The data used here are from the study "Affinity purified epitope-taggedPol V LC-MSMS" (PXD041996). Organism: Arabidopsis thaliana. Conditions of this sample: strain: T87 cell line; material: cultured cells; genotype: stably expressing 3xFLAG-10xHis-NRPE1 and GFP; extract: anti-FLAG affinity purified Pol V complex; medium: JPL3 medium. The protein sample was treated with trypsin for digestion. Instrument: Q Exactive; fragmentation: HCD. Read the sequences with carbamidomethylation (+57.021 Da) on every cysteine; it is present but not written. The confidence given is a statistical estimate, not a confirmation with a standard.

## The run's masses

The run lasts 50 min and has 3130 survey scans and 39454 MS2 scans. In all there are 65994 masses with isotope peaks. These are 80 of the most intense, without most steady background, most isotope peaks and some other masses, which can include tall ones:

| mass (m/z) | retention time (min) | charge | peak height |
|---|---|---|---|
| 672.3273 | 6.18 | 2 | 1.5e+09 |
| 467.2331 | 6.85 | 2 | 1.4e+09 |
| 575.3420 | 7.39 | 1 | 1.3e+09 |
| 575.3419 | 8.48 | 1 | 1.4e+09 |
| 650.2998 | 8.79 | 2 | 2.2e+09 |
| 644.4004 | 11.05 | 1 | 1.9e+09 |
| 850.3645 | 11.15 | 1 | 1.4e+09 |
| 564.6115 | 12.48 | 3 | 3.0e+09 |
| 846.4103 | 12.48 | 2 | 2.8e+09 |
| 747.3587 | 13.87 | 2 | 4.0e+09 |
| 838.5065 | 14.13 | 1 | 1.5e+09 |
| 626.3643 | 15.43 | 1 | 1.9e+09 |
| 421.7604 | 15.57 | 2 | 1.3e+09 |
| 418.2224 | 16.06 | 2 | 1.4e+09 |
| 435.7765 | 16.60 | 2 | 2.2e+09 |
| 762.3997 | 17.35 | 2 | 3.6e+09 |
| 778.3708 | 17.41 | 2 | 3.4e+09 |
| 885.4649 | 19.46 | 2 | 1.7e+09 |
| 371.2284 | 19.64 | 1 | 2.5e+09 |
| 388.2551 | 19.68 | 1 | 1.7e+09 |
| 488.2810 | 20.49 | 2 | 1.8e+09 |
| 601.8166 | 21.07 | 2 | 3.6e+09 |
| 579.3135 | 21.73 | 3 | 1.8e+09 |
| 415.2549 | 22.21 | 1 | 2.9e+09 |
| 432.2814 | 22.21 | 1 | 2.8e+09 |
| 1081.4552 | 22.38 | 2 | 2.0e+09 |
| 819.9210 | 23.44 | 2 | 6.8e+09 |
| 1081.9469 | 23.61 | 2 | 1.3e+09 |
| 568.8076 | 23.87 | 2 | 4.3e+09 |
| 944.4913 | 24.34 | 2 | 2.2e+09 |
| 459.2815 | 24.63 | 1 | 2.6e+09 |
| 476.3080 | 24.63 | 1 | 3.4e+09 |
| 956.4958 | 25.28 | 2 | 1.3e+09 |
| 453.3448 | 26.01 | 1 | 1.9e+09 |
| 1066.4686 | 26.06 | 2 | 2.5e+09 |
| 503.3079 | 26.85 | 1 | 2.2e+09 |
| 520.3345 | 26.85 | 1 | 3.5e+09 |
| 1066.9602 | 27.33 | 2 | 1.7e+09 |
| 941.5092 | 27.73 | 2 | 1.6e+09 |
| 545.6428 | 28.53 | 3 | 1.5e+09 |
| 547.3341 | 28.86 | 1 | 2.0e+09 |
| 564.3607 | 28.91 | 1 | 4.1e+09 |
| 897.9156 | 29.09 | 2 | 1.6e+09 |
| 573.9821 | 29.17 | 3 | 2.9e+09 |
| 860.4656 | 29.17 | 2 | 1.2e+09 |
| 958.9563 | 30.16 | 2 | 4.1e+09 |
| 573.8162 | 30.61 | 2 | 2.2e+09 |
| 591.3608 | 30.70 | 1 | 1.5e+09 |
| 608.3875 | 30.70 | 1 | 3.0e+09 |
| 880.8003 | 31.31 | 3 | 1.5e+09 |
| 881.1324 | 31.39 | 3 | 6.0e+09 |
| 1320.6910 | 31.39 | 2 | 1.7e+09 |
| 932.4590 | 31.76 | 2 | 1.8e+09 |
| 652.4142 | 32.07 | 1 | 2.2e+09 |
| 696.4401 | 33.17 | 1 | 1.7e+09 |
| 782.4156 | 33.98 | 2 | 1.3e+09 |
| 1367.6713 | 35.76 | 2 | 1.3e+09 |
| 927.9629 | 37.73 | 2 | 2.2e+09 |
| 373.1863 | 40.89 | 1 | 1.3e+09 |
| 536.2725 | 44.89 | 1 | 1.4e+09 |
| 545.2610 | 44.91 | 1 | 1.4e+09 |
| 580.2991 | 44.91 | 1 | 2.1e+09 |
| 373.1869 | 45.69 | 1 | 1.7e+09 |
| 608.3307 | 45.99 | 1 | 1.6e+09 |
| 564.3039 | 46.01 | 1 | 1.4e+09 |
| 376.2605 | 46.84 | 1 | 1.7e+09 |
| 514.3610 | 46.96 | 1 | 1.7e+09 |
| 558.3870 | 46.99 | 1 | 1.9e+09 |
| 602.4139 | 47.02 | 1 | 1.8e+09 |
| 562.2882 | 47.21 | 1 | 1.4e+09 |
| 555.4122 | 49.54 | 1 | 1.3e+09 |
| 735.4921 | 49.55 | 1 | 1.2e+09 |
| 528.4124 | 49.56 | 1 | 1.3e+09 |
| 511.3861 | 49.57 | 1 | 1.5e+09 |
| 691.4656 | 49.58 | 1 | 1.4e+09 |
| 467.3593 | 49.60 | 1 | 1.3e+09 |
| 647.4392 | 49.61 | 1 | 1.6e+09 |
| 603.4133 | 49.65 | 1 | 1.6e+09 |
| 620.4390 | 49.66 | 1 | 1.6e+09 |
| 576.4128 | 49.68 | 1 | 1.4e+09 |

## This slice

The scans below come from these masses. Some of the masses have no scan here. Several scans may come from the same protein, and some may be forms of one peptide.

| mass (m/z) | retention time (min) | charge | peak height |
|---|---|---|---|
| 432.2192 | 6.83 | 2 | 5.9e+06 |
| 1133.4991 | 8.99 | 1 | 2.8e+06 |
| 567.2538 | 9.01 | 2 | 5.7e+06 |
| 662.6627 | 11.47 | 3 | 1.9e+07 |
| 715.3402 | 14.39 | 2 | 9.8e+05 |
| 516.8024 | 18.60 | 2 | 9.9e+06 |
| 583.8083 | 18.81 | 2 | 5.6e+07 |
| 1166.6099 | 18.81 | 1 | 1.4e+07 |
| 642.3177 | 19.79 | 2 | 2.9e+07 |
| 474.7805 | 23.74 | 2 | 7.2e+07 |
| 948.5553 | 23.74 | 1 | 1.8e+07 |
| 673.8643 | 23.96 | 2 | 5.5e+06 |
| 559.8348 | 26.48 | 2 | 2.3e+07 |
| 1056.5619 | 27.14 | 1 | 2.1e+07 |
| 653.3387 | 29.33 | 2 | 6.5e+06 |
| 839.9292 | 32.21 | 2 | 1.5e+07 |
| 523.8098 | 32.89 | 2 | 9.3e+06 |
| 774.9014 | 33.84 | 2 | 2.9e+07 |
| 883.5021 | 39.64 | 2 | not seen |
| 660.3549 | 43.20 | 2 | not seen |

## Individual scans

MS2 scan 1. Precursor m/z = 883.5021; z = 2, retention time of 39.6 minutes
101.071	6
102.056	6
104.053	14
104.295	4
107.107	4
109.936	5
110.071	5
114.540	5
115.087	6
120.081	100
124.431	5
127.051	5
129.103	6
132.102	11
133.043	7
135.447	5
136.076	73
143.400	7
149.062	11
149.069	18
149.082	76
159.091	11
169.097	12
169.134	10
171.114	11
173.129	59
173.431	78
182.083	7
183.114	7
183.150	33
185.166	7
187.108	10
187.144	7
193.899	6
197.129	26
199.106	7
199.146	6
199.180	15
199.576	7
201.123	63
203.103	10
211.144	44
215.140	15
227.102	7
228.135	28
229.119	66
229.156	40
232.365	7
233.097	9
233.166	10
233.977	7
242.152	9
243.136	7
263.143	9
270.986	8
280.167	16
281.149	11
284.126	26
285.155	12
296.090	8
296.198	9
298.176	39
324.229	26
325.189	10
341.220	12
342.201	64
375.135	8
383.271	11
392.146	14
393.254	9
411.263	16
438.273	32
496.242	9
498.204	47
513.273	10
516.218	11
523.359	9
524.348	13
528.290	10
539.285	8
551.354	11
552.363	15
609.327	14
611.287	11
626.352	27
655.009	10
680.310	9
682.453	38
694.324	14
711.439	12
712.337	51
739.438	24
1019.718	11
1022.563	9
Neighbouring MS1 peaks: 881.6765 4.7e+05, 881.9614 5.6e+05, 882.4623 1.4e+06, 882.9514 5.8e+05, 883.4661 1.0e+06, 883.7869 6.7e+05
Putative peptide: no peptide assigned

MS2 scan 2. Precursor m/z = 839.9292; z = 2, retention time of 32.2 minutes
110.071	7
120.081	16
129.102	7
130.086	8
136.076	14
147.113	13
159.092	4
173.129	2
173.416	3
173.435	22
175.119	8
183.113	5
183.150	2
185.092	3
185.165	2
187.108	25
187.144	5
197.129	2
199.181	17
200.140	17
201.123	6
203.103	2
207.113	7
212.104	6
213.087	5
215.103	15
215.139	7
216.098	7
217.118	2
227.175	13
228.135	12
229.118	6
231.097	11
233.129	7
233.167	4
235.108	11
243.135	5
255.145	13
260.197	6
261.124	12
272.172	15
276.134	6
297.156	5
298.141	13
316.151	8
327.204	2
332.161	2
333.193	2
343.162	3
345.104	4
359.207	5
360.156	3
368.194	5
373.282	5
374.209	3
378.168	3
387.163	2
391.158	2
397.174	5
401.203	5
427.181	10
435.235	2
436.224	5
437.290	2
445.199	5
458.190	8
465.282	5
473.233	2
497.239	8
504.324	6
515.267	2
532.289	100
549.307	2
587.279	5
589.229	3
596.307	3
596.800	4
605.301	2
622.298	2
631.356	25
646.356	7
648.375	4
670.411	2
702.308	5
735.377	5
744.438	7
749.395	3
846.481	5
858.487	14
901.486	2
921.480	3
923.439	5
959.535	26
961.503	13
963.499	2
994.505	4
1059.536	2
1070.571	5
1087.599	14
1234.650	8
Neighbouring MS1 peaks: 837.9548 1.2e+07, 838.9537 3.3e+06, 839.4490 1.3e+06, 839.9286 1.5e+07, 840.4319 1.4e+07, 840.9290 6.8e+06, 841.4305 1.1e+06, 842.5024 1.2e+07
Putative peptide: DVTEFQTNLVPYPR - 99%
Source protein: Tubulin alpha-2 chain (TUBA2, B9DGT7) (or a close relative)
Peak identities: 120.08 -> immonium F; 136.08 -> immonium Y; 173.13 -> internal VT-CO; 175.12 -> y1; 183.11 -> internal VT-H2O; 187.11 -> a2; 197.13 -> internal VP; 200.14 -> internal NL-CO; 201.12 -> internal VT; 203.10 -> internal TE-CO; 213.09 -> internal TE-H2O; 215.10 -> b2; 216.10 -> internal TN; 228.14 -> internal NL; 231.10 -> internal TE; 233.13 -> internal PY-CO; 255.15 -> y2-NH3; 261.12 -> internal PY; 272.17 -> y2; 276.13 -> internal FQ; 298.14 -> b3-H2O; 316.15 -> b3; 327.20 -> internal NLV; 360.16 -> internal TEF-H2O; 378.17 -> internal TEF; 427.18 -> b4-H2O; 435.24 -> y3; 445.20 -> b4; 515.27 -> y4-NH3; 532.29 -> y4; 631.36 -> y5; 702.31 -> b6-H2O; 744.44 -> y6; 858.49 -> y7; 959.54 -> y8; 1070.57 -> y9-NH3; 1087.60 -> y9; 1234.65 -> y10

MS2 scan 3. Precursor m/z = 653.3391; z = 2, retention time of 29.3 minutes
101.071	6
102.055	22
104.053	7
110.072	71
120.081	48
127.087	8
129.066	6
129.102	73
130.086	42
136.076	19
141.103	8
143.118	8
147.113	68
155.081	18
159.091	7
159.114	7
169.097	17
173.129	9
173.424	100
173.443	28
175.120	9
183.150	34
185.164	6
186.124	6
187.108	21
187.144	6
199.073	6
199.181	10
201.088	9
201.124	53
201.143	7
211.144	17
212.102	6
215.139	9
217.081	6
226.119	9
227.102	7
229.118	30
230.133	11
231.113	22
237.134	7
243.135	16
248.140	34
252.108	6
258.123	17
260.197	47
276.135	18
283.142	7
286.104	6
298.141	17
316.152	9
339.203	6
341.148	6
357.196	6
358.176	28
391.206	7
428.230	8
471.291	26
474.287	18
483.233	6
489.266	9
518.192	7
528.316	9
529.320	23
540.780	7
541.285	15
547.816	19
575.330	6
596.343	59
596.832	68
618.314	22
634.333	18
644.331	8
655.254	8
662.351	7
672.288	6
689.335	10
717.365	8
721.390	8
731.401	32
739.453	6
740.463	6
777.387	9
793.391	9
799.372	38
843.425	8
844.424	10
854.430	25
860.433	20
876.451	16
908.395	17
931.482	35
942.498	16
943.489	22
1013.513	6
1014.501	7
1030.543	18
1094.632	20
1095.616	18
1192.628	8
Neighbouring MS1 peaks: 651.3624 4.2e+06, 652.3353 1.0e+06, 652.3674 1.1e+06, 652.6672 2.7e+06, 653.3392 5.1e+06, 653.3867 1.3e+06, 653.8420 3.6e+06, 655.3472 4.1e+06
Putative peptide: QFVAELENDLK - 99%
Source protein: Protein CROWDED NUCLEI 3 (CRWN3, Q9CA42)
Peak identities: 101.07 -> a1; 102.06 -> immonium E; 120.08 -> immonium F; 129.10 -> y1-H2O; 130.09 -> y1-NH3; 147.11 -> y1; 248.14 -> a2; 258.12 -> b2-H2O; 260.20 -> y2; 276.14 -> b2; 357.20 -> b3-H2O; 358.18 -> b3-NH3; 428.23 -> b4-H2O; 489.27 -> y4; 618.31 -> y5; 644.33 -> precursor-H2O^2+; 731.40 -> y6; 843.43 -> y7-NH3; 860.43 -> y7; 931.48 -> y8; 1013.51 -> y9-NH3; 1030.54 -> y9

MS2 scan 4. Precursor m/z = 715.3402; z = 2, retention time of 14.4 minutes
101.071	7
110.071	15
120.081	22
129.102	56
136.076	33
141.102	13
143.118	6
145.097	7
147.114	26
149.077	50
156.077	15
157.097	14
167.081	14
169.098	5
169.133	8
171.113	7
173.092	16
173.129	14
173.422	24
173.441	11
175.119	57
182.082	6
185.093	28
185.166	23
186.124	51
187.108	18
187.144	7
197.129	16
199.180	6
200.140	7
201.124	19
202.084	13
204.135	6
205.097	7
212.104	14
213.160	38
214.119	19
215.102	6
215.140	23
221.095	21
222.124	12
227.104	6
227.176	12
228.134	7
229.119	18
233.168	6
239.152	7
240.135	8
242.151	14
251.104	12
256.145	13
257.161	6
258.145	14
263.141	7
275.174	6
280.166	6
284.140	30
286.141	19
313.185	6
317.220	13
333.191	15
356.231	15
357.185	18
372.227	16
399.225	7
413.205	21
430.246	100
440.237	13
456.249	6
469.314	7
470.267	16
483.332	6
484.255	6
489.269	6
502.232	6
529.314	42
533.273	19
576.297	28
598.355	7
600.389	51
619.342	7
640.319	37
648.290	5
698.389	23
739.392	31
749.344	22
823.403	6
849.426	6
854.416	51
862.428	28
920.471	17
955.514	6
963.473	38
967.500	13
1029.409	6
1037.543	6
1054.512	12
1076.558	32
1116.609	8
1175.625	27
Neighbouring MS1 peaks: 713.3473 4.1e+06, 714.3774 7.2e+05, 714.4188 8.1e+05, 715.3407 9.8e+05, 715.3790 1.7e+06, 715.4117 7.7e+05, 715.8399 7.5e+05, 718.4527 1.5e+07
Putative peptide: YDPSIDVAEQHR - 99%
Source protein: Nuclear pore complex protein NUP107 (NUP107, Q8L748)
Peak identities: 101.07 -> immonium Q; 110.07 -> immonium H; 136.08 -> immonium Y; 175.12 -> y1; 251.10 -> a2; 440.24 -> y3; 484.26 -> y8^2+; 576.30 -> y10^2+; 640.32 -> y5; 739.39 -> y6; 854.42 -> y7; 967.50 -> y8

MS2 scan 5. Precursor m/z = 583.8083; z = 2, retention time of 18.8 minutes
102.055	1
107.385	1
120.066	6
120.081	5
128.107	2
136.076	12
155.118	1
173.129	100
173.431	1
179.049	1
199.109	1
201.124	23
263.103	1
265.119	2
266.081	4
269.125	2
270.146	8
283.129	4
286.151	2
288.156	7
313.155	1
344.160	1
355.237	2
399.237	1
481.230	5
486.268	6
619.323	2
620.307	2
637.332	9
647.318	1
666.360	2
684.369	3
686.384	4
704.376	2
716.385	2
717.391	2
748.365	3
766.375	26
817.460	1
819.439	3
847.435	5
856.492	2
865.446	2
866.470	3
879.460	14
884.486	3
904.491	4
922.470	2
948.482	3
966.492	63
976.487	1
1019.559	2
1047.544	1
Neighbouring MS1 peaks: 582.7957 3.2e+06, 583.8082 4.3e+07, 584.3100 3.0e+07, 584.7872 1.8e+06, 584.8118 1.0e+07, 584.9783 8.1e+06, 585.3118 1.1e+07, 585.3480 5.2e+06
Putative peptide: SLSIERPTYT - 99%
Source protein: Tubulin alpha-2 chain (TUBA2, B9DGT7)
Peak identities: 102.06 -> y1-H2O; 120.07 -> y1; 136.08 -> immonium Y; 173.13 -> a2; 199.11 -> internal PT; 201.12 -> b2; 265.12 -> y2-H2O; 270.15 -> b3-H2O; 283.13 -> y2; 286.15 -> internal ER; 288.16 -> b3; 399.24 -> internal IER; 481.23 -> y4; 486.27 -> internal SIER; 619.32 -> y5-H2O; 620.31 -> y5-NH3; 637.33 -> y5; 686.38 -> b6; 748.37 -> y6-H2O; 766.38 -> y6; 856.49 -> a8; 866.47 -> b8-H2O; 879.46 -> y7; 884.49 -> b8; 948.48 -> y8-H2O; 966.49 -> y8; 1019.56 -> a9; 1047.54 -> b9

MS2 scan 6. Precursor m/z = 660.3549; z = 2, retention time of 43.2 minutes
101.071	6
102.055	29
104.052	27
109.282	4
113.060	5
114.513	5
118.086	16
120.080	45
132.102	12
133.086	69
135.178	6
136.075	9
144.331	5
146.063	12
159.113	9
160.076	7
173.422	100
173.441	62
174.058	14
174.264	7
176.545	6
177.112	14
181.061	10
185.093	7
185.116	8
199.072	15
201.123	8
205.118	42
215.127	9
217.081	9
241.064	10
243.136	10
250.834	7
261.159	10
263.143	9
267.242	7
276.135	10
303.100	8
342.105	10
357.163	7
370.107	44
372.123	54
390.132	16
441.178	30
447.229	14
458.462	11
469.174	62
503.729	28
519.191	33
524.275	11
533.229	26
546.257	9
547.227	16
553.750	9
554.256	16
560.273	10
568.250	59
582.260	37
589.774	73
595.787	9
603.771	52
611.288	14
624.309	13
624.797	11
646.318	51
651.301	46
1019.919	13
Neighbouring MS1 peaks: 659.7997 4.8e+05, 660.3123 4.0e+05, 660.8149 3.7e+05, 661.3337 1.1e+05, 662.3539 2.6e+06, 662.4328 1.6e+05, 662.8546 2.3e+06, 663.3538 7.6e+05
Putative peptide: unassigned

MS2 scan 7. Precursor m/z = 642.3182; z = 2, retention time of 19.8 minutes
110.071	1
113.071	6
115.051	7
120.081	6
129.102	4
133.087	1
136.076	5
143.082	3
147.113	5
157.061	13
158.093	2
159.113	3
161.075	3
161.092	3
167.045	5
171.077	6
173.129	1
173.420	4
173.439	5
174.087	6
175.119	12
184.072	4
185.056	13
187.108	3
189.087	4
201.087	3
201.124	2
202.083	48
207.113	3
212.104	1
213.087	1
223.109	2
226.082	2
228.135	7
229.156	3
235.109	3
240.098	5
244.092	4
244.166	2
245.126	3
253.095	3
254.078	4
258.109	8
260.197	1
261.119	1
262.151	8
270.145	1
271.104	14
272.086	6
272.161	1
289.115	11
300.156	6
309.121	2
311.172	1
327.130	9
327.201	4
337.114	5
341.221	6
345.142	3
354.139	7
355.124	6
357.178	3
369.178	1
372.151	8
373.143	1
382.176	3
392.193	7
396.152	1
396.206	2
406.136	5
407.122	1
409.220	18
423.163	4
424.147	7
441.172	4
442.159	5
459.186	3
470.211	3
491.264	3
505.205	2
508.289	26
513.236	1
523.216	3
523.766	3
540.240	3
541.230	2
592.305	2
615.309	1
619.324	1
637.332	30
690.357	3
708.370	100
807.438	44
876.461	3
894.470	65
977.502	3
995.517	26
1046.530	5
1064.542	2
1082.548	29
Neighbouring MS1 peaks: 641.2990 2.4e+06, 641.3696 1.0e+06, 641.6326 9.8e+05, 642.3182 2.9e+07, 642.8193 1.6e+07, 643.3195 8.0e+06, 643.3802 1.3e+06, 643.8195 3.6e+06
Putative peptide: SNSTSVAEVFSR - 99%
Source protein: Tubulin alpha-2 chain (TUBA2, B9DGT7) (or a close relative)
Peak identities: 120.08 -> immonium F; 158.09 -> y1-NH3; 159.11 -> internal SV-CO; 161.09 -> internal ST-CO; 171.08 -> internal ST-H2O; 174.09 -> a2; 175.12 -> y1; 184.07 -> b2-H2O; 185.06 -> b2-NH3; 187.11 -> internal SV; 189.09 -> internal ST; 201.09 -> internal AE; 202.08 -> b2; 207.11 -> internal FS-CO; 235.11 -> internal FS; 245.13 -> y2-NH3; 261.12 -> a3; 262.15 -> y2; 271.10 -> b3-H2O; 272.09 -> b3-NH3; 289.12 -> b3; 300.16 -> internal VAE; 372.15 -> b4-H2O; 392.19 -> y3-NH3; 409.22 -> y3; 459.19 -> b5-H2O; 491.26 -> y4-NH3; 508.29 -> y4; 619.32 -> y5-H2O; 637.33 -> y5; 690.36 -> y6-H2O; 708.37 -> y6; 807.44 -> y7; 876.46 -> y8-H2O; 894.47 -> y8; 977.50 -> y9-H2O; 995.52 -> y9; 1064.54 -> y10-H2O; 1082.55 -> y10

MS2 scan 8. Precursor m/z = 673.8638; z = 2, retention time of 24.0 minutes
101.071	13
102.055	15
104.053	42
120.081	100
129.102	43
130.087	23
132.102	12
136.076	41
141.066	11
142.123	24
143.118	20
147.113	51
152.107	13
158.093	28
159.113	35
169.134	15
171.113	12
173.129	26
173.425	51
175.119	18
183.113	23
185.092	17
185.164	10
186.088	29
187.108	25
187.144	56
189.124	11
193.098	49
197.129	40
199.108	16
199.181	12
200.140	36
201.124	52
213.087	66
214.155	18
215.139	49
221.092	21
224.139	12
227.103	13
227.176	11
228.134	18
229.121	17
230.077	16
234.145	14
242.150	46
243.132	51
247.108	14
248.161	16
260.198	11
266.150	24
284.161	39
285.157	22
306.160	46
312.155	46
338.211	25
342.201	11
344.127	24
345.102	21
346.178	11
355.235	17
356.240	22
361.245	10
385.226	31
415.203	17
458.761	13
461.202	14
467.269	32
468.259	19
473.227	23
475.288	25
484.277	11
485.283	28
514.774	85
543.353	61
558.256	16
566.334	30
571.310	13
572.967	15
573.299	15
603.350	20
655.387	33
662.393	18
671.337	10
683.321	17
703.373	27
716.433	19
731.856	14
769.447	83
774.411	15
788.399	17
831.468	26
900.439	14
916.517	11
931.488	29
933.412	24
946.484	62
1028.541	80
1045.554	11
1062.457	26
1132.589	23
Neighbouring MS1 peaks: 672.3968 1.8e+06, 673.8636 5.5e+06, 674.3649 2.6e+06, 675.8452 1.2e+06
Putative peptide: LTSVDDIQNLTK - 99%
Source protein: Protein phosphatase 1 regulatory inhibitor subunit PPP1R7 homolog (At5g19680, Q84WJ9)
Peak identities: 101.07 -> immonium Q; 129.10 -> y1-H2O; 130.09 -> y1-NH3; 147.11 -> y1; 187.14 -> a2; 197.13 -> b2-H2O; 215.14 -> b2; 248.16 -> y2; 284.16 -> b3-H2O; 361.25 -> y3; 475.29 -> y4; 603.35 -> y5; 716.43 -> y6; 946.48 -> y8; 1045.55 -> y9; 1132.59 -> y10
Probable co-eluting peptide: NAVESYVYDMR, charge 2, m/z 673.81; its peaks: 175.12 -> y1; 186.09 -> b2; 285.16 -> b3; 306.16 -> y2; 683.32 -> y5; 933.41 -> y7; 1062.46 -> y8

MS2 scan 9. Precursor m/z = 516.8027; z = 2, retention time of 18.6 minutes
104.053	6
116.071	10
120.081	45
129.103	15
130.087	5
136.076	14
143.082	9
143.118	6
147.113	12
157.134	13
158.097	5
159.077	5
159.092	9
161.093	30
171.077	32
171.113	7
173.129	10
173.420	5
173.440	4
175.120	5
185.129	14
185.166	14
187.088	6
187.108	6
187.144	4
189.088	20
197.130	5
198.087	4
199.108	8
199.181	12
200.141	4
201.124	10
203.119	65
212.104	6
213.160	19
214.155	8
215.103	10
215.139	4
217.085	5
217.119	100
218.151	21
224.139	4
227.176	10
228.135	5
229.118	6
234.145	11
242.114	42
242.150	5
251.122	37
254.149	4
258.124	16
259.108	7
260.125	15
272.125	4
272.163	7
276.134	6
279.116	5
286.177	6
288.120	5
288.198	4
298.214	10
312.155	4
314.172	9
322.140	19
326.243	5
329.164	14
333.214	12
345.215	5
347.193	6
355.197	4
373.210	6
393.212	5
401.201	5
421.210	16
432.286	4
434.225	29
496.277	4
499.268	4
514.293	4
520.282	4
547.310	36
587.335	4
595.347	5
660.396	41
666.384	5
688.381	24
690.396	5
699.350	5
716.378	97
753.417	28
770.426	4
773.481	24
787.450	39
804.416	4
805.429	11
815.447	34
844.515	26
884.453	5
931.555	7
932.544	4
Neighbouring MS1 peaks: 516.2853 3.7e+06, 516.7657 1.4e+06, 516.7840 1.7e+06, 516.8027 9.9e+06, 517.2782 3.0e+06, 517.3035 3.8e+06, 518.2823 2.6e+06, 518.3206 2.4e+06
Putative peptide: TSALLLSEAK - 50%; or TSAILLSEAK - 50%
Leucine and isoleucine cannot be told apart here.
Source protein: T12C22.11 protein (T12C22.11, Q9LPE7)
Peak identities, taking the likeliest candidate: 129.10 -> y1-H2O; 130.09 -> y1-NH3; 147.11 -> y1; 161.09 -> a2; 171.08 -> b2-H2O; 189.09 -> b2; 200.14 -> y2-H2O; 201.12 -> y2-NH3; 218.15 -> y2; 242.11 -> b3-H2O; 254.15 -> internal SAL-H2O; 260.13 -> b3; 272.16 -> internal SAL; 288.12 -> internal SEA; 298.21 -> internal ALL; 345.22 -> a4; 347.19 -> y3; 355.20 -> b4-H2O; 373.21 -> b4; 401.20 -> internal LSEA; 434.23 -> y4; 547.31 -> y5; 660.40 -> y6; 773.48 -> y7; 815.45 -> b8; 844.52 -> y8; 931.56 -> y9

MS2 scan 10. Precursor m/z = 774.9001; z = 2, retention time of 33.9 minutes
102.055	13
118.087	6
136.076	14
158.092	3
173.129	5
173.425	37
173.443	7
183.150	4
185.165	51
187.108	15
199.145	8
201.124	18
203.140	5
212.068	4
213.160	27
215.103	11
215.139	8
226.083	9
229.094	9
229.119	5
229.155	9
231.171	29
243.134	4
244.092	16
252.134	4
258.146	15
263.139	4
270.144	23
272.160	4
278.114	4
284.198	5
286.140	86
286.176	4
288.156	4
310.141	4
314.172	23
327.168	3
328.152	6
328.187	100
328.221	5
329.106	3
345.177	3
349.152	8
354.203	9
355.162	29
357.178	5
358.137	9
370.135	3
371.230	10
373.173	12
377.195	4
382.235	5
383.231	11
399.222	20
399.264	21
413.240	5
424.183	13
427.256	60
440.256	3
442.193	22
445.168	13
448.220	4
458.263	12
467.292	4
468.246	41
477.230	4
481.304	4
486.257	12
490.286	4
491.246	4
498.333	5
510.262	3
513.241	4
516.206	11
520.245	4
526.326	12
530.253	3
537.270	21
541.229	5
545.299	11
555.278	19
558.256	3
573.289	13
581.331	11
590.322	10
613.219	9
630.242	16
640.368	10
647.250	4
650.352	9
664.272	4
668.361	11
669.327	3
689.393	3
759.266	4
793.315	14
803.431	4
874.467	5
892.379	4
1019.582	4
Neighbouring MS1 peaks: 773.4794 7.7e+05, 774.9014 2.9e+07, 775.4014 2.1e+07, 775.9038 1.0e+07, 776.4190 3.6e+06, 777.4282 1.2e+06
Putative peptide: VLDVVYNASNNELV - 99%
Source protein: Small ribosomal subunit protein eS8z (RPS8A, Q93VG5)
Peak identities: 102.06 -> immonium E; 118.09 -> y1; 136.08 -> immonium Y; 185.17 -> a2; 213.16 -> b2; 231.17 -> y2; 314.17 -> internal DVV; 328.19 -> b3; 349.15 -> internal YNA; 357.18 -> internal NEL; 358.14 -> internal NNE; 427.26 -> b4; 445.17 -> internal SNNE; 448.22 -> internal VYNA; 498.33 -> a5; 526.33 -> b5; 689.39 -> b6; 803.43 -> b7; 874.47 -> b8

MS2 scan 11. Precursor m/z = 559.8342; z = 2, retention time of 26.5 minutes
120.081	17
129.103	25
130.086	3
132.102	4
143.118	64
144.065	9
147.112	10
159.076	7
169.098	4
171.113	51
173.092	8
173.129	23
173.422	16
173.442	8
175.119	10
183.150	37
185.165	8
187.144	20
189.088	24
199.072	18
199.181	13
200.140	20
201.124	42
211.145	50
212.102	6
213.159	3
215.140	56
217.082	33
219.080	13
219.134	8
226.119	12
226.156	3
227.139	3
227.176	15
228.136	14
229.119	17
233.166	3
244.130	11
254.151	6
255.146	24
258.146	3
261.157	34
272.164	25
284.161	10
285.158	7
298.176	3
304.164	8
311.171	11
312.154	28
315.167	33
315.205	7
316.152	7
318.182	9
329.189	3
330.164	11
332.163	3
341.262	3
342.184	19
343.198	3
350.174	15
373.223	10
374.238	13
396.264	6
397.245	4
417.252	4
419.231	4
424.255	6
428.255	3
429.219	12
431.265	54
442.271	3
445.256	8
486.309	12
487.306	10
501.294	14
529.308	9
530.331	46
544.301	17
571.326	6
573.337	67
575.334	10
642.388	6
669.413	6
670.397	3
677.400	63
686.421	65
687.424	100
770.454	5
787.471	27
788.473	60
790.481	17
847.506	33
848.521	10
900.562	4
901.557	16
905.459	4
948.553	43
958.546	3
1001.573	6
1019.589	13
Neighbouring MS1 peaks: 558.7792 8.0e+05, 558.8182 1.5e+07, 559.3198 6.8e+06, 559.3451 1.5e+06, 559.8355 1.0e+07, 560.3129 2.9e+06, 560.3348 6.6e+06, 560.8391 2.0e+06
Putative peptide: VATGLFVGLNK - 99%
Source protein: Large ribosomal subunit protein eL36x (RPL36C, Q9LZ57)
Peak identities: 120.08 -> immonium F; 129.10 -> y1-H2O; 130.09 -> y1-NH3; 143.12 -> a2; 147.11 -> y1; 171.11 -> b2; 244.13 -> y2-NH3; 254.15 -> b3-H2O; 261.16 -> y2; 272.16 -> b3; 285.16 -> internal GLN; 304.16 -> internal FVG; 311.17 -> b4-H2O; 318.18 -> internal GLF; 343.20 -> internal ATGL; 374.24 -> y3; 417.25 -> internal GLFV; 419.23 -> internal TGLF; 424.26 -> y8^2+; 431.27 -> y4; 442.27 -> b5; 501.29 -> y10-H2O^2+; 530.33 -> y5; 571.33 -> b6-H2O; 670.40 -> b7-H2O; 677.40 -> y6; 790.48 -> y7; 847.51 -> y8; 948.55 -> y9; 1001.57 -> y10-H2O; 1019.59 -> y10

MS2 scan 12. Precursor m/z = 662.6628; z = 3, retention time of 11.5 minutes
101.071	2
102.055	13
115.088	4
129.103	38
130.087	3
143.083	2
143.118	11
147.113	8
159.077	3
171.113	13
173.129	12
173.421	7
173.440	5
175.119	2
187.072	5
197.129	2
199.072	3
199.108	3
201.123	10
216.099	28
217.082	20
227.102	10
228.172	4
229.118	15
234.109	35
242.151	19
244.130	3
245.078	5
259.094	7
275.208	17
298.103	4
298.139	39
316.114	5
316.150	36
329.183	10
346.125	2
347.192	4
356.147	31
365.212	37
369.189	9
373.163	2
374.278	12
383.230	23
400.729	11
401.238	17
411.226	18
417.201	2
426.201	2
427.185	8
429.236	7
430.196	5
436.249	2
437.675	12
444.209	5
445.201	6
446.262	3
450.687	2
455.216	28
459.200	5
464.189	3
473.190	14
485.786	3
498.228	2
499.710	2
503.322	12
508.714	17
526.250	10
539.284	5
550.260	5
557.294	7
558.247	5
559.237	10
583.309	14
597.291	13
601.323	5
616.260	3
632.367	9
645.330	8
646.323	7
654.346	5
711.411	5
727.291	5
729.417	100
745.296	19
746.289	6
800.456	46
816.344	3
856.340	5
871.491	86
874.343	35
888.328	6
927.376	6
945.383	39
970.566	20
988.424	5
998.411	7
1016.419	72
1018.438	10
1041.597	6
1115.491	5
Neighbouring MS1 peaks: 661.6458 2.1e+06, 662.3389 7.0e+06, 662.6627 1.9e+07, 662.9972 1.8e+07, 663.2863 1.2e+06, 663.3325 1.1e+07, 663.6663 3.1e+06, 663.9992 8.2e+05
Putative peptide: KDGEEGEEAAVAAPEEVKK - 99%
Source protein: Small ribosomal subunit protein eS8z (RPS8A, Q93VG5)
Peak identities: 102.06 -> immonium E; 115.09 -> internal AA-CO; 129.10 -> y1-H2O; 130.09 -> y1-NH3; 143.08 -> internal AA; 143.12 -> internal AV-CO; 147.11 -> y1; 159.08 -> internal GE-CO; 171.11 -> internal AV; 187.07 -> internal GE; 201.12 -> internal EV-CO; 227.10 -> b2-NH3; 228.17 -> internal VK; 229.12 -> internal EV; 242.15 -> internal AAV; 244.13 -> b2; 259.09 -> internal EE; 275.21 -> y2; 298.10 -> internal GEE-H2O; 298.14 -> internal APE; 316.11 -> internal GEE; 356.15 -> internal PEE; 365.21 -> y6^2+; 374.28 -> y3; 400.73 -> y7^2+; 427.19 -> internal APEE; 430.20 -> b4; 436.25 -> y8^2+; 437.68 -> b8^2+; 455.22 -> internal PEEV; 464.19 -> b9-H2O^2+; 473.19 -> b9^2+; 485.79 -> y9^2+; 499.71 -> b10-H2O^2+; 503.32 -> y4; 508.71 -> b10^2+; 558.25 -> b11^2+; 559.24 -> b5; 583.31 -> internal PEEVK; 616.26 -> b6; 632.37 -> y5; 711.41 -> y6-H2O; 727.29 -> b7-H2O; 729.42 -> y6; 745.30 -> b7; 800.46 -> y7; 856.34 -> b8-H2O; 871.49 -> y8; 874.34 -> b8; 927.38 -> b9-H2O; 945.38 -> b9; 970.57 -> y9; 988.42 -> a10; 998.41 -> b10-H2O; 1016.42 -> b10; 1041.60 -> y10; 1115.49 -> b11

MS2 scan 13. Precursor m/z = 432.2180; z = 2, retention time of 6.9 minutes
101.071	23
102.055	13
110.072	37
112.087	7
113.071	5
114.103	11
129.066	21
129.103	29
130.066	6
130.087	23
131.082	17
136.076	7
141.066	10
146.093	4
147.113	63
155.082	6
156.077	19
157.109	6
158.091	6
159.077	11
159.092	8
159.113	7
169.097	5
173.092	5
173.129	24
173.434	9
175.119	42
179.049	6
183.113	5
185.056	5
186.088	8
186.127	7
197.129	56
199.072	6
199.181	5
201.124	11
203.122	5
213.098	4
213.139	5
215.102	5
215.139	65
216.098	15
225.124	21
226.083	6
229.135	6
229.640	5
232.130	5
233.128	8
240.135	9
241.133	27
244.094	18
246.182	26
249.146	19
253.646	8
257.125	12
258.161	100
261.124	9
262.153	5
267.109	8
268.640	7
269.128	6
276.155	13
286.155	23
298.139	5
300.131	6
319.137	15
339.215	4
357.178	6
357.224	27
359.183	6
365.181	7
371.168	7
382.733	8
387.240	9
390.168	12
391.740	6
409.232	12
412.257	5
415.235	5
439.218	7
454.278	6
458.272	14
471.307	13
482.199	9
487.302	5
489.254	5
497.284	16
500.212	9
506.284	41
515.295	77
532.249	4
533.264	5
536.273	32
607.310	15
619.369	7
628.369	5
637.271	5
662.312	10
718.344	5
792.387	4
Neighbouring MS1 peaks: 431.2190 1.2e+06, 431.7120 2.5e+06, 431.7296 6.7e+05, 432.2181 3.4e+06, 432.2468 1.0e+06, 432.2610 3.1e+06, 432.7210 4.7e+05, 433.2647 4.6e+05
Putative peptide: AGQAPYEK - 99%
Source protein: Large ribosomal subunit protein eL36x (RPL36C, Q9LZ57) (or a close relative)
Peak identities: 101.07 -> a2; 102.06 -> immonium E; 129.07 -> b2; 129.10 -> y1-H2O; 130.09 -> y1-NH3; 136.08 -> immonium Y; 147.11 -> y1; 257.13 -> b3; 268.64 -> y4^2+; 276.16 -> y2; 359.18 -> y6-H2O^2+; 439.22 -> y3; 536.27 -> y4; 607.31 -> y5; 718.34 -> y6-NH3; 792.39 -> y7

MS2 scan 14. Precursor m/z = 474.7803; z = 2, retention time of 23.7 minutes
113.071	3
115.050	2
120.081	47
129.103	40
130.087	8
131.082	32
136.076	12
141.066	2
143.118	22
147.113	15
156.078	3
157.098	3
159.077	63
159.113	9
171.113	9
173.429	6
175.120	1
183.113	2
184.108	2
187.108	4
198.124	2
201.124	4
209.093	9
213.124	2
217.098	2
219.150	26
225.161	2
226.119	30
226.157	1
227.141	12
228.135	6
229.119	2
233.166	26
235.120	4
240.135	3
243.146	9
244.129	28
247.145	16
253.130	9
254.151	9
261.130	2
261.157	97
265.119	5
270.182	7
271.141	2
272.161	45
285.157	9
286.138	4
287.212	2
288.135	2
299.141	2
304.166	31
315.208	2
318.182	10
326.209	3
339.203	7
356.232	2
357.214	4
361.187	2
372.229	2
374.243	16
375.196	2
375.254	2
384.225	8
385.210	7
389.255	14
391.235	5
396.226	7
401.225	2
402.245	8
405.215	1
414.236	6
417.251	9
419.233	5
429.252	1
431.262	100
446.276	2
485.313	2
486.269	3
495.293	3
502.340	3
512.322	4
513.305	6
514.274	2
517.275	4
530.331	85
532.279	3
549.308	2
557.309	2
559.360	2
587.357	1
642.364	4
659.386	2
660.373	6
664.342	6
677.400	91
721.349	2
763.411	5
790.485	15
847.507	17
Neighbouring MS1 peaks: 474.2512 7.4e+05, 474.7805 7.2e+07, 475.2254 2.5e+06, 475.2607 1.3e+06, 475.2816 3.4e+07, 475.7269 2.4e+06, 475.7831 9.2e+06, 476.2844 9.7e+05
Relative to scan 11, this peptide measures about 170.11 Da lighter. The peaks in common include that scan's y1, y2, y3, y4, y5, y6, y7 and y8. Shifted by that mass, divided by the ion's charge: scan 11's b5 to 272.16 (b3 here), y8^2+ to 339.20 (y6^2+ here).
Putative peptide: TGLFVGLNK - 99%
Source protein: Large ribosomal subunit protein eL36x (RPL36C, Q9LZ57) (or a close relative)
Peak identities: 120.08 -> immonium F; 129.10 -> y1-H2O; 130.09 -> y1-NH3; 131.08 -> a2; 141.07 -> b2-H2O; 143.12 -> internal GL-CO; 147.11 -> y1; 157.10 -> internal VG; 159.08 -> b2; 171.11 -> internal GL; 219.15 -> internal FV-CO; 228.14 -> internal LN; 243.15 -> y2-H2O; 244.13 -> y2-NH3; 247.15 -> internal FV; 254.15 -> b3-H2O; 261.16 -> y2; 270.18 -> internal VGL; 272.16 -> b3; 285.16 -> internal GLN; 304.17 -> internal FVG; 318.18 -> internal GLF; 339.20 -> y6^2+; 356.23 -> y3-H2O; 357.21 -> y3-NH3; 374.24 -> y3; 384.23 -> internal VGLN; 391.24 -> a4; 414.24 -> y4-NH3; 417.25 -> internal GLFV; 419.23 -> b4; 431.26 -> y4; 513.31 -> y5-NH3; 530.33 -> y5; 557.31 -> b6-H2O; 660.37 -> y6-NH3; 677.40 -> y6; 790.49 -> y7; 847.51 -> y8

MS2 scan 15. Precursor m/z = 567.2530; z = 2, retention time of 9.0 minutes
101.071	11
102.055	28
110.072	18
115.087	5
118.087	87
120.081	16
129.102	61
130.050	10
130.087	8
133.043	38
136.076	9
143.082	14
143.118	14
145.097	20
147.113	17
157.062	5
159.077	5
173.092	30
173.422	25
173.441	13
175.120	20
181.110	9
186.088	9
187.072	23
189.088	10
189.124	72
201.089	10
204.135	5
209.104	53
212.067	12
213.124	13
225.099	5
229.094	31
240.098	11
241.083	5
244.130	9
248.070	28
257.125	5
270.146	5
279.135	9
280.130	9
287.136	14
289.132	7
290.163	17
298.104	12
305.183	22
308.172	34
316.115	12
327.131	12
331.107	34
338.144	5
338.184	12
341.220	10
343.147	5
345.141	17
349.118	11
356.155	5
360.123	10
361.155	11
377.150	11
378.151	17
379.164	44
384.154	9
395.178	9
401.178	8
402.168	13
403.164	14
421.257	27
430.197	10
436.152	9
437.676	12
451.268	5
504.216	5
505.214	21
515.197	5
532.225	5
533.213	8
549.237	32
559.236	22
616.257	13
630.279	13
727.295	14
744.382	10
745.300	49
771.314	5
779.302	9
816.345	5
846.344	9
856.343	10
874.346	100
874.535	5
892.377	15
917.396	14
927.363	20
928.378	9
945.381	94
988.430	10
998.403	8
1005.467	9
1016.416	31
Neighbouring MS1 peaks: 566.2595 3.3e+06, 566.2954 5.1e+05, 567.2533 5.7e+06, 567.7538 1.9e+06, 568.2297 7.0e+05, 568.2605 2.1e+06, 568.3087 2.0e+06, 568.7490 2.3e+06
Compared with scan 12, this peptide measures about 852.48 Da lighter. Recurring here: scan 12's b4, b5, b6, b7, b8, b8^2+, b9 and b10. Moved by the same mass: that scan's y9 to 118.09 (y1 here), y10 to 189.12 (y2 here).
Putative peptide: KDGEEGEEAAV - 99%
Source protein: Small ribosomal subunit protein eS8z (RPS8A, Q93VG5)
Peak identities: 102.06 -> immonium E; 118.09 -> y1; 189.12 -> y2; 244.13 -> b2; 298.10 -> internal GEE-H2O; 316.12 -> internal GEE; 430.20 -> b4; 437.68 -> b8^2+; 559.24 -> b5; 616.26 -> b6; 727.30 -> b7-H2O; 745.30 -> b7; 846.34 -> a8; 874.35 -> b8; 927.36 -> b9-H2O; 945.38 -> b9; 988.43 -> a10; 998.40 -> b10-H2O; 1016.42 -> b10

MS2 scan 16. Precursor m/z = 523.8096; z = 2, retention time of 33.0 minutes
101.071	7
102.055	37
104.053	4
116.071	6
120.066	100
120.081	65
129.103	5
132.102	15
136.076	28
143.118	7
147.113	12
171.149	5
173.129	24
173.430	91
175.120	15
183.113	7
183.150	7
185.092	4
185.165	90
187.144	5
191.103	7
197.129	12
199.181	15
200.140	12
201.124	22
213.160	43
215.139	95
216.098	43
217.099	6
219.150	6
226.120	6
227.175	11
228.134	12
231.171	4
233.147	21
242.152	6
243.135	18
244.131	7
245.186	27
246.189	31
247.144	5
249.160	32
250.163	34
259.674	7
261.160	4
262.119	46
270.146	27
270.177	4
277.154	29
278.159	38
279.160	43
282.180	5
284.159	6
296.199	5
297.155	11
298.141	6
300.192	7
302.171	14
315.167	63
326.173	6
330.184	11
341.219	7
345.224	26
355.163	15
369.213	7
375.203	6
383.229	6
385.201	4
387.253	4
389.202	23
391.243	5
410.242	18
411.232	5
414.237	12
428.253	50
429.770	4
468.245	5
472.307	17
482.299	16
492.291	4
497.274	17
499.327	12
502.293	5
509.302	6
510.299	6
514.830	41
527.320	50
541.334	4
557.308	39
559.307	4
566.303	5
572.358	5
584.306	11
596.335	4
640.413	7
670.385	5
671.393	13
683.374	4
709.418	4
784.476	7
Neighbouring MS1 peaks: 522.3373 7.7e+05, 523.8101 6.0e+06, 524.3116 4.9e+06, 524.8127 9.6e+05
Putative peptide: LVSQVISSLT - 99%
Source protein: Tubulin alpha-2 chain (TUBA2, B9DGT7) (or a close relative)
Peak identities: 101.07 -> immonium Q; 102.06 -> y1-H2O; 120.07 -> y1; 185.17 -> a2; 213.16 -> b2; 215.14 -> y2-H2O; 233.15 -> y2; 282.18 -> b3-H2O; 297.16 -> internal VSQ-H2O; 300.19 -> b3; 302.17 -> y3-H2O; 315.17 -> internal VSQ; 341.22 -> internal QVI; 389.20 -> y4-H2O; 410.24 -> b4-H2O; 414.24 -> internal VSQV; 428.25 -> b4; 499.33 -> a5; 502.29 -> y5-H2O; 509.30 -> b5-H2O; 510.30 -> b5-NH3; 527.32 -> b5; 640.41 -> b6; 709.42 -> b7-H2O

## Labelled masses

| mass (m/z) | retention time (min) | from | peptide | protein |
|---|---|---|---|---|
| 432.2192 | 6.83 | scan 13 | AGQAPYEK | RPL36C (or a close relative) |
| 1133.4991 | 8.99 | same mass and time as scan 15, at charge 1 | KDGEEGEEAAV | RPS8A |
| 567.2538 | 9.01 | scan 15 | KDGEEGEEAAV | RPS8A |
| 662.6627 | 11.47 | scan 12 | KDGEEGEEAAVAAPEEVKK | RPS8A |
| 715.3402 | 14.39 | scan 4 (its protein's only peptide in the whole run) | YDPSIDVAEQHR | NUP107 (rests on one peptide) |
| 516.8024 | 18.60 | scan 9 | TSALLLSEAK (I or L uncertain) | T12C22.11 |
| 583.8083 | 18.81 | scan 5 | SLSIERPTYT | TUBA2 |
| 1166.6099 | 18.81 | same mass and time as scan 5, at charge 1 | SLSIERPTYT | TUBA2 |
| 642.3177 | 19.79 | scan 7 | SNSTSVAEVFSR | TUBA2 (or a close relative) |
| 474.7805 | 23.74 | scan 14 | TGLFVGLNK | RPL36C (or a close relative) |
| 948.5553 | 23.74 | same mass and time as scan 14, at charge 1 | TGLFVGLNK | RPL36C (or a close relative) |
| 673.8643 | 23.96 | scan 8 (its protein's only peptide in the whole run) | LTSVDDIQNLTK | At5g19680 (rests on one peptide) |
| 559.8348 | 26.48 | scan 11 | VATGLFVGLNK | RPL36C |
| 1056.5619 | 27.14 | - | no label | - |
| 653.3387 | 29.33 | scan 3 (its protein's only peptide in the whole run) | QFVAELENDLK | CRWN3 (rests on one peptide) |
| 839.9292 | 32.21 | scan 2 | DVTEFQTNLVPYPR | TUBA2 (or a close relative) |
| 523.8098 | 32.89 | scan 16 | LVSQVISSLT | TUBA2 (or a close relative) |
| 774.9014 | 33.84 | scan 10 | VLDVVYNASNNELV | RPS8A |
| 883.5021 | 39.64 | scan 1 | no label | - |
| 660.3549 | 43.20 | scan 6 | no label | - |

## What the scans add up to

- Scans 2, 5, 7 and 16: 4 peptides of Tubulin alpha-2 chain (TUBA2, B9DGT7). These scans cover residues 216-225, 230-239, 251-264 and 379-390 of its 450 residues. 3 of the peptides could also come from a close relative.
- Scans 10, 12 and 15: 3 peptides of Small ribosomal subunit protein eS8z (RPS8A, Q93VG5). These scans cover residues 79-92 and 134-152 of its 222 residues.
- Scans 11, 13 and 14: 3 peptides of Large ribosomal subunit protein eL36x (RPL36C, Q9LZ57). These scans cover residues 2-12 and 47-54 of its 108 residues. 2 of the peptides could also come from a close relative.